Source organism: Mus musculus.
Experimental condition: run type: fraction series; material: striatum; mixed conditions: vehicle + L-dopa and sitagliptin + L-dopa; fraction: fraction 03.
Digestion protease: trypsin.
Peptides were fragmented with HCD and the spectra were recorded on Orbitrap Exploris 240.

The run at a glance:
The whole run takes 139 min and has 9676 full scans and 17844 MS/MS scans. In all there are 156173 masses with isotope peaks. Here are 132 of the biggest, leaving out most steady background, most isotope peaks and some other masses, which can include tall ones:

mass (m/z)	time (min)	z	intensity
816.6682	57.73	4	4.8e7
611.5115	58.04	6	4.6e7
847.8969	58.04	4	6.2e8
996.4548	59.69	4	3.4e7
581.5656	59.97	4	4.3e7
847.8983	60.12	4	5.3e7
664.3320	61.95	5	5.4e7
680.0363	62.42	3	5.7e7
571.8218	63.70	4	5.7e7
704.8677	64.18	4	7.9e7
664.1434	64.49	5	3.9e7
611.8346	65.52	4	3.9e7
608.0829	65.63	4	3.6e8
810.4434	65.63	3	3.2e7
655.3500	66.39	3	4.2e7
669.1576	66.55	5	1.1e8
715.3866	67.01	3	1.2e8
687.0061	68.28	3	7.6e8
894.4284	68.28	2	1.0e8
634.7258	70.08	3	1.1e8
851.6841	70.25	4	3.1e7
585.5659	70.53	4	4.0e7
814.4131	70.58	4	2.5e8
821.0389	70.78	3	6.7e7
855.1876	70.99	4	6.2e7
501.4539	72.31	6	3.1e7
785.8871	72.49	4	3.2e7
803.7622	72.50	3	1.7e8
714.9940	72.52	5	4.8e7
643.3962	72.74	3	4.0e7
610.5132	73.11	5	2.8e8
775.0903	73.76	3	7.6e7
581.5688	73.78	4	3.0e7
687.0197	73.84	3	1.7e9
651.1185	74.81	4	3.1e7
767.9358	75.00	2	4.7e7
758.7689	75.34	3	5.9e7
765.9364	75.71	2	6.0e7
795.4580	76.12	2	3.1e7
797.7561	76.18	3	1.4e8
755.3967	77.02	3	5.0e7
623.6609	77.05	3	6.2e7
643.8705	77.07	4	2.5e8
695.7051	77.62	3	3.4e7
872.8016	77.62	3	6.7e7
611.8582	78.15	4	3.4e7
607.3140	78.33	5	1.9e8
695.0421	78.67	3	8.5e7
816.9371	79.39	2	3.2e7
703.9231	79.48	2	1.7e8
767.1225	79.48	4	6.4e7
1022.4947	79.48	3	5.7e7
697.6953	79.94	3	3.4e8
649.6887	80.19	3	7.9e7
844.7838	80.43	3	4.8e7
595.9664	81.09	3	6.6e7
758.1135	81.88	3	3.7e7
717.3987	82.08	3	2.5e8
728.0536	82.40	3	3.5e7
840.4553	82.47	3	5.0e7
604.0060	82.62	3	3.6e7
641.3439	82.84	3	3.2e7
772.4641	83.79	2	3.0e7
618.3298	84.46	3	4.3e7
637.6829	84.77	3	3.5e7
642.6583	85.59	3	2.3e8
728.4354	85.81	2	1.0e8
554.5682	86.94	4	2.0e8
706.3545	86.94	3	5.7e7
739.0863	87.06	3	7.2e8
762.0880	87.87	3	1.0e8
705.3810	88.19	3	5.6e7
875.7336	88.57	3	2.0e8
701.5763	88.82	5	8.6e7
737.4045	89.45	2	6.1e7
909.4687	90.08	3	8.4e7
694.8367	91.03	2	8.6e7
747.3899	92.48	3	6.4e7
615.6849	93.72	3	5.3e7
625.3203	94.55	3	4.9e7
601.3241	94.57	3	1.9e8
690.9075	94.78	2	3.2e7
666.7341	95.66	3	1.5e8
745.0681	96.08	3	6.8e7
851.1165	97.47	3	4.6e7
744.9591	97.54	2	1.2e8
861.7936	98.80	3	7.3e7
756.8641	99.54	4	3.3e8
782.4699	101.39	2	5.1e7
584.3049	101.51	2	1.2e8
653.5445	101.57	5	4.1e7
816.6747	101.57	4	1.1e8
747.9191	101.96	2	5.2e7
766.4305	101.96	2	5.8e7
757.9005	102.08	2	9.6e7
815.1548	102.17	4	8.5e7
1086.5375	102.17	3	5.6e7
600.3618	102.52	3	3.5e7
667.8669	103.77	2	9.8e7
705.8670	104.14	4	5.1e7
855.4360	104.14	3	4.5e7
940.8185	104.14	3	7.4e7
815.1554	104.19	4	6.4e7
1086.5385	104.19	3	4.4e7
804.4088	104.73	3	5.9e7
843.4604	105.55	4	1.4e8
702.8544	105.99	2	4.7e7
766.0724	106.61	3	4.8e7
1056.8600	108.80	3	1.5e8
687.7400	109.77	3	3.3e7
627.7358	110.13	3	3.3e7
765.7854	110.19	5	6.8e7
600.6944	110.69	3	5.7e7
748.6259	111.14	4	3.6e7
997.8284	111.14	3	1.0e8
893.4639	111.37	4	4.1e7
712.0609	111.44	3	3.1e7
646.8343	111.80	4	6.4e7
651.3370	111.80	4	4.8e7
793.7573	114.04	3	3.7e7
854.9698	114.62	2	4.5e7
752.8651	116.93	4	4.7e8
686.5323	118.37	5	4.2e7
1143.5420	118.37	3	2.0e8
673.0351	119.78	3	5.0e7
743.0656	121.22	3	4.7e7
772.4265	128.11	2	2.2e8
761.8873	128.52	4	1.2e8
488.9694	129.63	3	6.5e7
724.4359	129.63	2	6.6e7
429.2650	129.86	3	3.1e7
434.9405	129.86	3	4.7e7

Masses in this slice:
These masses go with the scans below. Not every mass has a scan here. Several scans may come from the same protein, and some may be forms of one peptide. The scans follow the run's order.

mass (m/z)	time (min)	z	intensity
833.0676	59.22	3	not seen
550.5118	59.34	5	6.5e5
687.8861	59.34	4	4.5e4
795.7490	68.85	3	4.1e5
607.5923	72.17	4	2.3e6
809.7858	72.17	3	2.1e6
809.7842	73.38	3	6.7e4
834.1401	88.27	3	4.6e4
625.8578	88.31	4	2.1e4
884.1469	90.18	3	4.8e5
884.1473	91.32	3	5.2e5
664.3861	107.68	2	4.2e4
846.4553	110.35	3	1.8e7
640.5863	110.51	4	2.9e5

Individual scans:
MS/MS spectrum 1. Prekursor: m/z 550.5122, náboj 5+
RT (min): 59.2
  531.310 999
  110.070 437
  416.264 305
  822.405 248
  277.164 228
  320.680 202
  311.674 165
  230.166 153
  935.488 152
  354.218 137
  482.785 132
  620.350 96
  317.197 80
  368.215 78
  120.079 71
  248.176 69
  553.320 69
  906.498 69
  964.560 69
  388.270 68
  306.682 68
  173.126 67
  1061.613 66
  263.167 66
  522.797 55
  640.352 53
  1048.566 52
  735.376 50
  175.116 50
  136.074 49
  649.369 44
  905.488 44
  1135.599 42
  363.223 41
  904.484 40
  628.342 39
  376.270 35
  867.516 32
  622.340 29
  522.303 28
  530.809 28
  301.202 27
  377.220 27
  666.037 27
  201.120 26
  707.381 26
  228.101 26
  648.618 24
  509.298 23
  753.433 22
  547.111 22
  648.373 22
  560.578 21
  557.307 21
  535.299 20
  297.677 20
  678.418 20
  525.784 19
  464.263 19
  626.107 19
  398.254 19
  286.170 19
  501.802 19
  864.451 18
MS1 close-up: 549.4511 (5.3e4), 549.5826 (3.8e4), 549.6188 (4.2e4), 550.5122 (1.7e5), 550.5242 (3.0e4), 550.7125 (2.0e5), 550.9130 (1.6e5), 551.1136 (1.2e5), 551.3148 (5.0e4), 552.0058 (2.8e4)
Fragment ions:
y1+: 175.116
y5+: 867.516
y6+: 964.560
y6++: 482.785
y7+: 1061.613
y7++: 531.310
y12+++: 628.342
y13+++: 666.037
b1+: 317.197
b2+: 416.264
b3+: 553.320
b3++: 277.164
b4+: 640.352
b4++: 320.680
b5+: 753.433
b5++: 377.220
y7-H2O++: 522.303
y7-NH3++: 522.797
b2-H2O+: 398.254
b4-H2O+: 622.340
b4-H2O++: 311.674
b5-H2O++: 368.215
b8-H2O++: 525.784
a2+: 388.270
internal SL-CO: 173.126
internal SL: 201.120
internal DFK[+229.1629]: 620.350
internal SDFK[+229.1629]: 707.381
internal DFK[+229.1629]D: 735.376
imm(H): 110.070
imm(F): 120.079
imm(Y): 136.074
whole tag: 230.166
Peptide call: [+229.1629]-SVHSLISDFK[+229.1629]DPPTAK[+229.1629]YR
Confidence: 99%
From: Syntaxin-binding protein 1 (Stxbp1, O08599)

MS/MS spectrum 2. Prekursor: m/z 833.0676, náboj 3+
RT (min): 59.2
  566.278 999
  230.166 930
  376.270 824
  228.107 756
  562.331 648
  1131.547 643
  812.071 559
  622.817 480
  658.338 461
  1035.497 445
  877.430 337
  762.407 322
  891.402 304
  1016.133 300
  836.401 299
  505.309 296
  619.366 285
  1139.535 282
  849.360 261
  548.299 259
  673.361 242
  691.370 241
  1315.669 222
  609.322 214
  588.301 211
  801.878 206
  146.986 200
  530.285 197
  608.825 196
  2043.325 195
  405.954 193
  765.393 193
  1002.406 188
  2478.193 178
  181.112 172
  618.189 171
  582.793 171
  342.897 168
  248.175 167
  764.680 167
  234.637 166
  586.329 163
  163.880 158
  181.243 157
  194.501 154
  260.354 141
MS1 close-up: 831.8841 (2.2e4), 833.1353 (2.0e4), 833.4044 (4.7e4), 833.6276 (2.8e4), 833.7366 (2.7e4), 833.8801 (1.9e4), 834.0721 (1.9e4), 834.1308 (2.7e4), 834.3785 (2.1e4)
Fragment ions:
y1+: 376.270
y2+: 505.309
y3+: 562.331
y4+: 691.370
y5+: 762.407
y6+: 877.430
y8+: 1035.497
b7+: 1131.547
b7++: 566.278
b8++: 622.817
b9+: 1315.669
b9++: 658.338
y4-H2O+: 673.361
b12-H2O++: 801.878
whole tag: 230.166
Peptide call: [+229.1629]-LC[+57.0215]RVEQ[+0.9840]DLAM[+15.9949]GTDAEGEK[+229.1629]
Confidence: 90%
From: Syntaxin-binding protein 1 (Stxbp1, O08599)

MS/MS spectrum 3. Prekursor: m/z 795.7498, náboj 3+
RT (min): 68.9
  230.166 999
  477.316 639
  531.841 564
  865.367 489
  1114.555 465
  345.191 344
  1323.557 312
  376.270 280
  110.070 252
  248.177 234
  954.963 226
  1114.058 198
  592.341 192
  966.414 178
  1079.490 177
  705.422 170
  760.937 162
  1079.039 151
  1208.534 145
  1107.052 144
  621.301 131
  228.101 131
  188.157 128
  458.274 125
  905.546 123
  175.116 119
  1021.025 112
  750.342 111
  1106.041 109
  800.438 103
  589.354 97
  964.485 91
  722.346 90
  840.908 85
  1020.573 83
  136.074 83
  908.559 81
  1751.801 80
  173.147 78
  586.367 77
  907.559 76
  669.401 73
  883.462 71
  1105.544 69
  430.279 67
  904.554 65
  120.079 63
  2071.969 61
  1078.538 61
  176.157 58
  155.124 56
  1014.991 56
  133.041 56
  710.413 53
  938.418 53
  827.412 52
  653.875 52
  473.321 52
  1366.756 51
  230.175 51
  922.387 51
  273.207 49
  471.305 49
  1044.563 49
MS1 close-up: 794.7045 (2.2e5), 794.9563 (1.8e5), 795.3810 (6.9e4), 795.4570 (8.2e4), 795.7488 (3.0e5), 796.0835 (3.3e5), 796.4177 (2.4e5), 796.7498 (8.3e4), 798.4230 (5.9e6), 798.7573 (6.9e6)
Fragment ions:
y1+: 376.270
y2+: 477.316
y3+: 592.341
y4+: 705.422
y5++: 531.841
y6++: 589.354
y7++: 653.875
y8++: 710.413
y9++: 760.937
y12++: 964.485
y13++: 1021.025
b1+: 345.191
b2+: 458.274
b3+: 621.301
b4+: 750.342
b5+: 865.367
b6+: 966.414
b7+: 1079.490
b8+: 1208.534
b9+: 1323.557
b10++: 840.908
b12++: 954.963
a2+: 430.279
a4+: 722.346
a6+: 938.418
internal DK[+229.1629]L: 586.367
whole tag: 230.166
Peptide call: [+229.1629]-DIM[+31.9898]EDTIEDK[+229.1629]LDTK[+229.1629]
Confidence: 90%
From: Syntaxin-binding protein 1 (Stxbp1, O08599)

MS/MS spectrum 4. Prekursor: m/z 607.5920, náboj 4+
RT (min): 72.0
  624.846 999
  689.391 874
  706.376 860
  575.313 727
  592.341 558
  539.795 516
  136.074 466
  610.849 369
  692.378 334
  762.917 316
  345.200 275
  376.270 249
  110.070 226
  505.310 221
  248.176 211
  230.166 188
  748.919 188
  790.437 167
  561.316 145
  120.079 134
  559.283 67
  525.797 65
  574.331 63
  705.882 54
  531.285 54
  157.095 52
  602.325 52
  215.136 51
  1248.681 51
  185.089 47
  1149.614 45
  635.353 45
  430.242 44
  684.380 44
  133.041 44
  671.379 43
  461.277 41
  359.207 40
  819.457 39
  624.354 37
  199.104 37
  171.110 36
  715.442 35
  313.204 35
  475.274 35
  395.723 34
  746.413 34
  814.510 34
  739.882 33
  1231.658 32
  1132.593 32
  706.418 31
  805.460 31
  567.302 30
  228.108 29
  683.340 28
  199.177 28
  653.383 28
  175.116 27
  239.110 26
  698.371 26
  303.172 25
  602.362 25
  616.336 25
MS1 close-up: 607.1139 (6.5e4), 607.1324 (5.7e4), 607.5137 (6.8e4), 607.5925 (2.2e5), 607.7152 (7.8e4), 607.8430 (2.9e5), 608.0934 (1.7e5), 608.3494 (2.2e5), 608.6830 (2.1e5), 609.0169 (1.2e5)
Fragment ions:
y1+: 376.270
y2+: 505.310
y3+: 592.341
y4+: 689.391
y4++: 345.200
y5+: 790.437
y5++: 395.723
b2+: 313.204
b8++: 475.274
b9++: 539.795
b10+: 1149.614
b10++: 575.313
b11+: 1248.681
b11++: 624.846
b12++: 706.376
b13++: 762.917
b14++: 819.457
y3-H2O+: 574.331
y4-H2O+: 671.379
b5-NH3+: 635.353
b9-NH3++: 531.285
b10-NH3+: 1132.593
b11-NH3+: 1231.658
b11-NH3++: 616.336
internal PS-CO: 157.095
internal AV: 171.110
internal PS: 185.089
internal TP: 199.104
internal IT: 215.136
imm(Y): 136.074
whole tag: 230.166
Peptide call: RREPLPSLEAVYLITPSEK[+229.1629]
Confidence: 99%
From: Syntaxin-binding protein 1 (Stxbp1, O08599)

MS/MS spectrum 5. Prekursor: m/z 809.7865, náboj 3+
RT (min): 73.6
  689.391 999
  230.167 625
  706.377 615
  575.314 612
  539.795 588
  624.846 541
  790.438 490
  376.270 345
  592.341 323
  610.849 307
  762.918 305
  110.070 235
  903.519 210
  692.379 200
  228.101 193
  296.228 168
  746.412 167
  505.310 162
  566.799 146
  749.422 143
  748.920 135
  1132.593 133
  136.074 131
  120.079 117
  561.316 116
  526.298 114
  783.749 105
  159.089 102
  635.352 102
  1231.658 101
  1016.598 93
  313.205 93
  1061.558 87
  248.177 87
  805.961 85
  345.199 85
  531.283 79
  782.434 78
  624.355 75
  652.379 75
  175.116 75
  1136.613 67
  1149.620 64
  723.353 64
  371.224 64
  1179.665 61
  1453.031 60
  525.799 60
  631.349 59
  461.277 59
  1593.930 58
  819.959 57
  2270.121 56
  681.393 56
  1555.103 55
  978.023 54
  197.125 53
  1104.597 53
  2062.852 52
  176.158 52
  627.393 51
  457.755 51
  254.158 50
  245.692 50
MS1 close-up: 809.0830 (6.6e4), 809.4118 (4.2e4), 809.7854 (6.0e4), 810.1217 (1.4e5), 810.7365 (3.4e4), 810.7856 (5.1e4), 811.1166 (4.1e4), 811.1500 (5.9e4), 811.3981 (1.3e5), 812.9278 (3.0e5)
The same neutral mass as scan 4, at another charge, but 2 min later. The peaks in common include that scan's b12++, b13++, y1+, y2+, y3+, y4+, y4++ and y5+.
Fragment ions:
y1+: 376.270
y2+: 505.310
y3+: 592.341
y4+: 689.391
y4++: 345.199
y5+: 790.438
y6+: 903.519
y7+: 1016.598
y8+: 1179.665
b2+: 313.205
b5+: 652.379
b9++: 539.795
b10+: 1149.620
b10++: 575.314
b11++: 624.846
b12++: 706.377
b13++: 762.918
y9-NH3++: 631.349
b5-NH3+: 635.352
b9-NH3+: 1061.558
b9-NH3++: 531.283
b10-NH3+: 1132.593
b10-NH3++: 566.799
b11-NH3+: 1231.658
imm(Y): 136.074
whole tag: 230.167
Peptide call: RREPLPSLEAVYLITPSEK[+229.1629]
Confidence: 99%
From: Syntaxin-binding protein 1 (Stxbp1, O08599)

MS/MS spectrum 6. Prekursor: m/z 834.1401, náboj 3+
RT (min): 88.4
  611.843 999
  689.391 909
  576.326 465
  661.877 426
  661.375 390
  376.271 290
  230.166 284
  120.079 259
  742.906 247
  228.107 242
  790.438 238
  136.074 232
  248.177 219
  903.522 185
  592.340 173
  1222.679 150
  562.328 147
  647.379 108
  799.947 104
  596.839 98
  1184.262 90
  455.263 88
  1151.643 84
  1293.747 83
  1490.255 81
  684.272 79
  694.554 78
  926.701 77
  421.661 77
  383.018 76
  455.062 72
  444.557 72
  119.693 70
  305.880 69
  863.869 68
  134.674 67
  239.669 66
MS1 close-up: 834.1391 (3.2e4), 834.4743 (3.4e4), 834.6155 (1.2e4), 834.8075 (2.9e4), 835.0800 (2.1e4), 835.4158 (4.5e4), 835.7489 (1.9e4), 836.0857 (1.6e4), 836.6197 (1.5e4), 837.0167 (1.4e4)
Against scan 4, the neutral mass is about 73.06 Da heavier. Shared peaks include that scan's y1+, y3+, y4+ and y5+. Shifted by that mass, divided by the ion's charge: scan 4's b9++ to 576.326 (b8++ here), b10+ to 1222.679 (b9+ here), b10++ to 611.843 (b9++ here), b11++ to 661.375 (b10++ here), b12++ to 742.906 (b11++ here).
Fragment ions:
y1+: 376.271
y3+: 592.340
y4+: 689.391
y5+: 790.438
y6+: 903.522
b6++: 455.263
b8+: 1151.643
b8++: 576.326
b9+: 1222.679
b9++: 611.843
b10++: 661.375
b11++: 742.906
imm(Y): 136.074
whole tag: 230.166
b10++ isotope: 661.877
Peptide call: [+229.1629]-REPLPSLEAVYLITPSEK[+229.1629]
Confidence: 99%
From: Syntaxin-binding protein 1 (Stxbp1, O08599)

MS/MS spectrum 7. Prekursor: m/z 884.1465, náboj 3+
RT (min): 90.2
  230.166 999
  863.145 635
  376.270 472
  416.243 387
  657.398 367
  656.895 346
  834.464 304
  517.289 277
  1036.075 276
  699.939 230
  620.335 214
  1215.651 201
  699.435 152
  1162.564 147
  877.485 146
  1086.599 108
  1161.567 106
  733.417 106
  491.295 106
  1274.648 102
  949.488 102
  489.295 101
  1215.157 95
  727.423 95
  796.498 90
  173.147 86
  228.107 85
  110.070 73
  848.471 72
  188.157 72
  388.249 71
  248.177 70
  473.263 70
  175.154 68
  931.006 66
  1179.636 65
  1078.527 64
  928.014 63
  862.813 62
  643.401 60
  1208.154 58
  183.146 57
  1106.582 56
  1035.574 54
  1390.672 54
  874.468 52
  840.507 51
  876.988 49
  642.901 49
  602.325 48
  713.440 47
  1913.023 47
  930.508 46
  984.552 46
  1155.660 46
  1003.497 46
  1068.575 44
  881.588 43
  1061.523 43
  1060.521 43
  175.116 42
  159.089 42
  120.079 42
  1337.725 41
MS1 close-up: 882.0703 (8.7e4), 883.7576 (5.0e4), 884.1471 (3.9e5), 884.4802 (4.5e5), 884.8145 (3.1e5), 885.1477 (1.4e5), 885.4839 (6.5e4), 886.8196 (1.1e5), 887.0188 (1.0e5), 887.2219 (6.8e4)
Fragment ions:
y1+: 376.270
y2+: 491.295
y3+: 620.335
y4+: 733.417
y5+: 834.464
y6+: 949.488
y7+: 1078.527
b1+: 416.243
b2+: 517.289
b4+: 727.423
b5+: 840.507
b7++: 656.895
b8++: 713.440
y3-H2O+: 602.325
y7-H2O+: 1060.521
y8-CH4SO+: 1161.567
y9-CH4SO+: 1274.648
a1+: 388.249
a2+: 489.295
parent-CH4SO+++: 862.813
internal PIIK[+229.1629]D: 796.498
imm(W): 159.089
whole tag: 230.166
b7++ isotope: 657.398
y7-H2O+ isotope: 1061.523
y8-CH4SO+ isotope: 1162.564
Peptide call: [+229.1629]-WTPIIK[+229.1629]DIM[+15.9949]EDTIEDK[+229.1629]
Confidence: 99%
From: Syntaxin-binding protein 1 (Stxbp1, O08599)

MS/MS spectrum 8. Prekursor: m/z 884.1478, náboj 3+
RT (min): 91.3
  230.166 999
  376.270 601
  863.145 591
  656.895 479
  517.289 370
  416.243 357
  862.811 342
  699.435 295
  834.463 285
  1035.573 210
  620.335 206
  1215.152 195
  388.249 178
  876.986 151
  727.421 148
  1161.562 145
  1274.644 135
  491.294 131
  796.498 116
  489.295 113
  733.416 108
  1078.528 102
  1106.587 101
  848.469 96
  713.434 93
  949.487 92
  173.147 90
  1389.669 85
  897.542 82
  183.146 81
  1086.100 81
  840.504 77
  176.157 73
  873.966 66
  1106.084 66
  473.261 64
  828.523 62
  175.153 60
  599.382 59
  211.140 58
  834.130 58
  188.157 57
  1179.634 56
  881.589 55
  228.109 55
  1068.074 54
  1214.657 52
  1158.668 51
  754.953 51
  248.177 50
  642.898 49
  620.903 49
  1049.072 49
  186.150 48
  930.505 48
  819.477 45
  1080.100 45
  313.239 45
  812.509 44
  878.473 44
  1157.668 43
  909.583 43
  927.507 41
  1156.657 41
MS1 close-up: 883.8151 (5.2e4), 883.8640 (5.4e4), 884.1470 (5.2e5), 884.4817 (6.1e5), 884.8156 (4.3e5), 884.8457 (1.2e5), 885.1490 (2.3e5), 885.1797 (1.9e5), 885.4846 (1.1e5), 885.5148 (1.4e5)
Same precursor as scan 7. Recurring here: scan 7's b8++, y1+, y2+, y3+, y4+, y5+, y6+ and y7+.
Fragment ions:
y1+: 376.270
y2+: 491.294
y3+: 620.335
y4+: 733.416
y5+: 834.463
y6+: 949.487
y7+: 1078.528
b1+: 416.243
b2+: 517.289
b4+: 727.421
b5+: 840.504
b6++: 599.382
b7++: 656.895
b8++: 713.434
y8-CH4SO+: 1161.562
y9-CH4SO+: 1274.644
y10-CH4SO+: 1389.669
a1+: 388.249
a2+: 489.295
a5+: 812.509
parent-CH4SO+++: 862.811
parent-NH3+++: 878.473
internal PIIK[+229.1629]D: 796.498
internal PIIK[+229.1629]DI: 909.583
whole tag: 230.166
parent-CH4SO+++ isotope: 863.145
Peptide call: [+229.1629]-WTPIIK[+229.1629]DIM[+15.9949]EDTIEDK[+229.1629]
Confidence: 99%
From: Syntaxin-binding protein 1 (Stxbp1, O08599)

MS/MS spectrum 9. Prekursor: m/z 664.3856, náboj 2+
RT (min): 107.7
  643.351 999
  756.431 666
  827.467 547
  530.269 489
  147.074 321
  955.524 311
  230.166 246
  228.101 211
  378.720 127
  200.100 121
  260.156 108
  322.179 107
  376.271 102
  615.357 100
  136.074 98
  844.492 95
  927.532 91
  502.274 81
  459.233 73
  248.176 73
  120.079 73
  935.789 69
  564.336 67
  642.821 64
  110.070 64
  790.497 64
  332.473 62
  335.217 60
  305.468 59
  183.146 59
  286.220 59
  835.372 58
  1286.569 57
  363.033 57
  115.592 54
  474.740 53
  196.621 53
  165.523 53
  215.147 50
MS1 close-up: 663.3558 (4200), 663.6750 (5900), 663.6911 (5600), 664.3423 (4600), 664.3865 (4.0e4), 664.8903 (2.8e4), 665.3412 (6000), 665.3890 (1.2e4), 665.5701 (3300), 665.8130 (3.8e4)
Fragment ions:
y1+: 147.074
y2+: 260.156
b2+: 459.233
b3+: 530.269
b4+: 643.351
b5+: 756.431
b6+: 827.467
b7+: 955.524
a3+: 502.274
a4+: 615.357
a7+: 927.532
internal AQ: 200.100
whole tag: 230.166
Peptide call: [+229.1629]-DNALLAQLIQ
Confidence: 99%
From: Syntaxin-binding protein 1 (Stxbp1, O08599)

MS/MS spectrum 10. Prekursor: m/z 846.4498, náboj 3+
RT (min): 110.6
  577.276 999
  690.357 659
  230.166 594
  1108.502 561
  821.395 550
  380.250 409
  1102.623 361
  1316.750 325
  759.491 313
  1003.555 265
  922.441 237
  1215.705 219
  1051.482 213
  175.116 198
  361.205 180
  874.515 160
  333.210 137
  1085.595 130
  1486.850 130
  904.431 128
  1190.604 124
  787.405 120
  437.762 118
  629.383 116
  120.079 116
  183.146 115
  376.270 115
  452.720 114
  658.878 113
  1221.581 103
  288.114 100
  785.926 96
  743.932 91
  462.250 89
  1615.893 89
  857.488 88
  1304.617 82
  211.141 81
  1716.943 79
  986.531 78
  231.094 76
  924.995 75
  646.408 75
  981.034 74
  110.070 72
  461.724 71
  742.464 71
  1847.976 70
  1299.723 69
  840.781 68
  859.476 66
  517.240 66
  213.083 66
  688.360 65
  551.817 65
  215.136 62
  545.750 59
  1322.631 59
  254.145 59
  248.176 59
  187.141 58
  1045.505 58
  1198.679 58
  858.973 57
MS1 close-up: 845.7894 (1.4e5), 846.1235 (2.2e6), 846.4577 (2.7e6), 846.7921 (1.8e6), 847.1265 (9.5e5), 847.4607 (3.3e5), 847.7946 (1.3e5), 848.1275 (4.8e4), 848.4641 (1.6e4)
Fragment ions:
y1+: 175.116
y3+: 646.408
y4+: 759.491
y4++: 380.250
y5+: 874.515
y5++: 437.762
y6+: 1003.555
y7+: 1102.623
y7++: 551.817
y8+: 1215.705
y9+: 1316.750
y9++: 658.878
y11+: 1486.850
y11++: 743.932
y12+: 1615.893
y13+: 1716.943
y13++: 858.973
y14+: 1847.976
y15++: 981.034
b1+: 361.205
b2+: 462.250
b3+: 577.276
b4+: 690.357
b5+: 821.395
b6+: 922.441
b7+: 1051.482
b8+: 1108.502
b9+: 1221.581
b10+: 1322.631
y3-NH3+: 629.383
y4-NH3+: 742.464
y5-NH3+: 857.488
y6-NH3+: 986.531
y7-NH3+: 1085.595
y8-NH3+: 1198.679
y9-NH3+: 1299.723
b6-H2O+: 904.431
b10-H2O+: 1304.617
a1+: 333.210
internal IT-CO: 187.141
internal TE-H2O: 213.083
internal IT: 215.136
internal TE: 231.094
internal TEG: 288.114
whole tag: 230.166
y13++ isotope: 859.476
Peptide call: [+229.1629]-MTDIMTEGITIVEDINK[+229.1629]R
Confidence: 99%
From: Syntaxin-binding protein 1 (Stxbp1, O08599)

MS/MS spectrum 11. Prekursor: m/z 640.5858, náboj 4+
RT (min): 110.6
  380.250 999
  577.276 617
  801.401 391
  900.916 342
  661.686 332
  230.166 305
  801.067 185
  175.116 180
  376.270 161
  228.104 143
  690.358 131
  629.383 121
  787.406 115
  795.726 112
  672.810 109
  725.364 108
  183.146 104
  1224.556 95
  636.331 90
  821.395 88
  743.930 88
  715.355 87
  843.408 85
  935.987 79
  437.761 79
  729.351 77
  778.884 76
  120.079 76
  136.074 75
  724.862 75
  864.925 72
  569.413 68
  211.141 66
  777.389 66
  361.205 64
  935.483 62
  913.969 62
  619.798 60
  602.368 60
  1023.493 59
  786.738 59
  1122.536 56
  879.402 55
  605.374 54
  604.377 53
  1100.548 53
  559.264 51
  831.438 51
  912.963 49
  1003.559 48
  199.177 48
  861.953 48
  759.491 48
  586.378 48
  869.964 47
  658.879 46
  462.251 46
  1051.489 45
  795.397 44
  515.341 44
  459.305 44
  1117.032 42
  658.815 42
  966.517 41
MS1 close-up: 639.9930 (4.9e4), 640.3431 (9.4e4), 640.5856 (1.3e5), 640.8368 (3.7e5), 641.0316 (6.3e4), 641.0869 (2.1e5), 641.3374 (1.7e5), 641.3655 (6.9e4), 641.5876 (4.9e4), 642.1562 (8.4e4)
Relative to scan 10, the neutral mass is about 21.99 Da heavier. The peaks in common include scan 10's b5+, y1+, y4+, y4++, y5++, y6+, y9++ and y11++. Moved by the same mass, divided by the ion's charge: that scan's y13++ to 869.964.
Fragment ions:
y1+: 175.116
y4+: 759.491
y4++: 380.250
y5++: 437.761
y6+: 1003.559
y9++: 658.879
y11++: 743.930
y13++: 869.964
y14++: 935.483
y15+++: 661.686
b1+: 361.205
b2+: 462.251
b3+: 577.276
b4+: 690.358
b5+: 821.395
y2-NH3+: 515.341
y3-NH3+: 629.383
b3-H2O+: 559.264
parent-NH3++++: 636.331
whole tag: 230.166
y14++ isotope: 935.987
Peptide call: [+229.1629]-MTDIMTEGITIVEDINK[+229.1629]R + a sodium ion in place of a proton (+21.982 Da) (site open)
Confidence: 90%
From: Syntaxin-binding protein 1 (Stxbp1, O08599)

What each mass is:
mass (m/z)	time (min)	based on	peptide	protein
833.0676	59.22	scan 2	[+229.1629]-LC[+57.0215]RVEQ[+0.9840]DLAM[+15.9949]GTDAEGEK[+229.1629]	Stxbp1
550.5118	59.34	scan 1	[+229.1629]-SVHSLISDFK[+229.1629]DPPTAK[+229.1629]YR	Stxbp1
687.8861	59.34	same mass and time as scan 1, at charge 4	[+229.1629]-SVHSLISDFK[+229.1629]DPPTAK[+229.1629]YR	Stxbp1
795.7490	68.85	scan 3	[+229.1629]-DIM[+31.9898]EDTIEDK[+229.1629]LDTK[+229.1629]	Stxbp1
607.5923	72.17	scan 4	RREPLPSLEAVYLITPSEK[+229.1629]	Stxbp1
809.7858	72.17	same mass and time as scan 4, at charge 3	RREPLPSLEAVYLITPSEK[+229.1629]	Stxbp1
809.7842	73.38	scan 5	RREPLPSLEAVYLITPSEK[+229.1629]	Stxbp1
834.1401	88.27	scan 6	[+229.1629]-REPLPSLEAVYLITPSEK[+229.1629]	Stxbp1
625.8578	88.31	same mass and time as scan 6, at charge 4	[+229.1629]-REPLPSLEAVYLITPSEK[+229.1629]	Stxbp1
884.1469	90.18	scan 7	[+229.1629]-WTPIIK[+229.1629]DIM[+15.9949]EDTIEDK[+229.1629]	Stxbp1
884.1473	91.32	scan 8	[+229.1629]-WTPIIK[+229.1629]DIM[+15.9949]EDTIEDK[+229.1629]	Stxbp1
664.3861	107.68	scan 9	[+229.1629]-DNALLAQLIQ	Stxbp1
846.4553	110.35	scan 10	[+229.1629]-MTDIMTEGITIVEDINK[+229.1629]R	Stxbp1
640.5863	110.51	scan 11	[+229.1629]-MTDIMTEGITIVEDINK[+229.1629]R with a sodium ion in place of a proton (+21.982 Da); the site is not settled	Stxbp1

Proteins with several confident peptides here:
- Scans 1, 2, 3, 4, 5, 6, 7, 8, 9, 10 and 11: 8 peptides of Syntaxin-binding protein 1 (Stxbp1, O08599). These scans cover residues 47-100, 197-206, 365-382 and 478-497 of its 594 residues.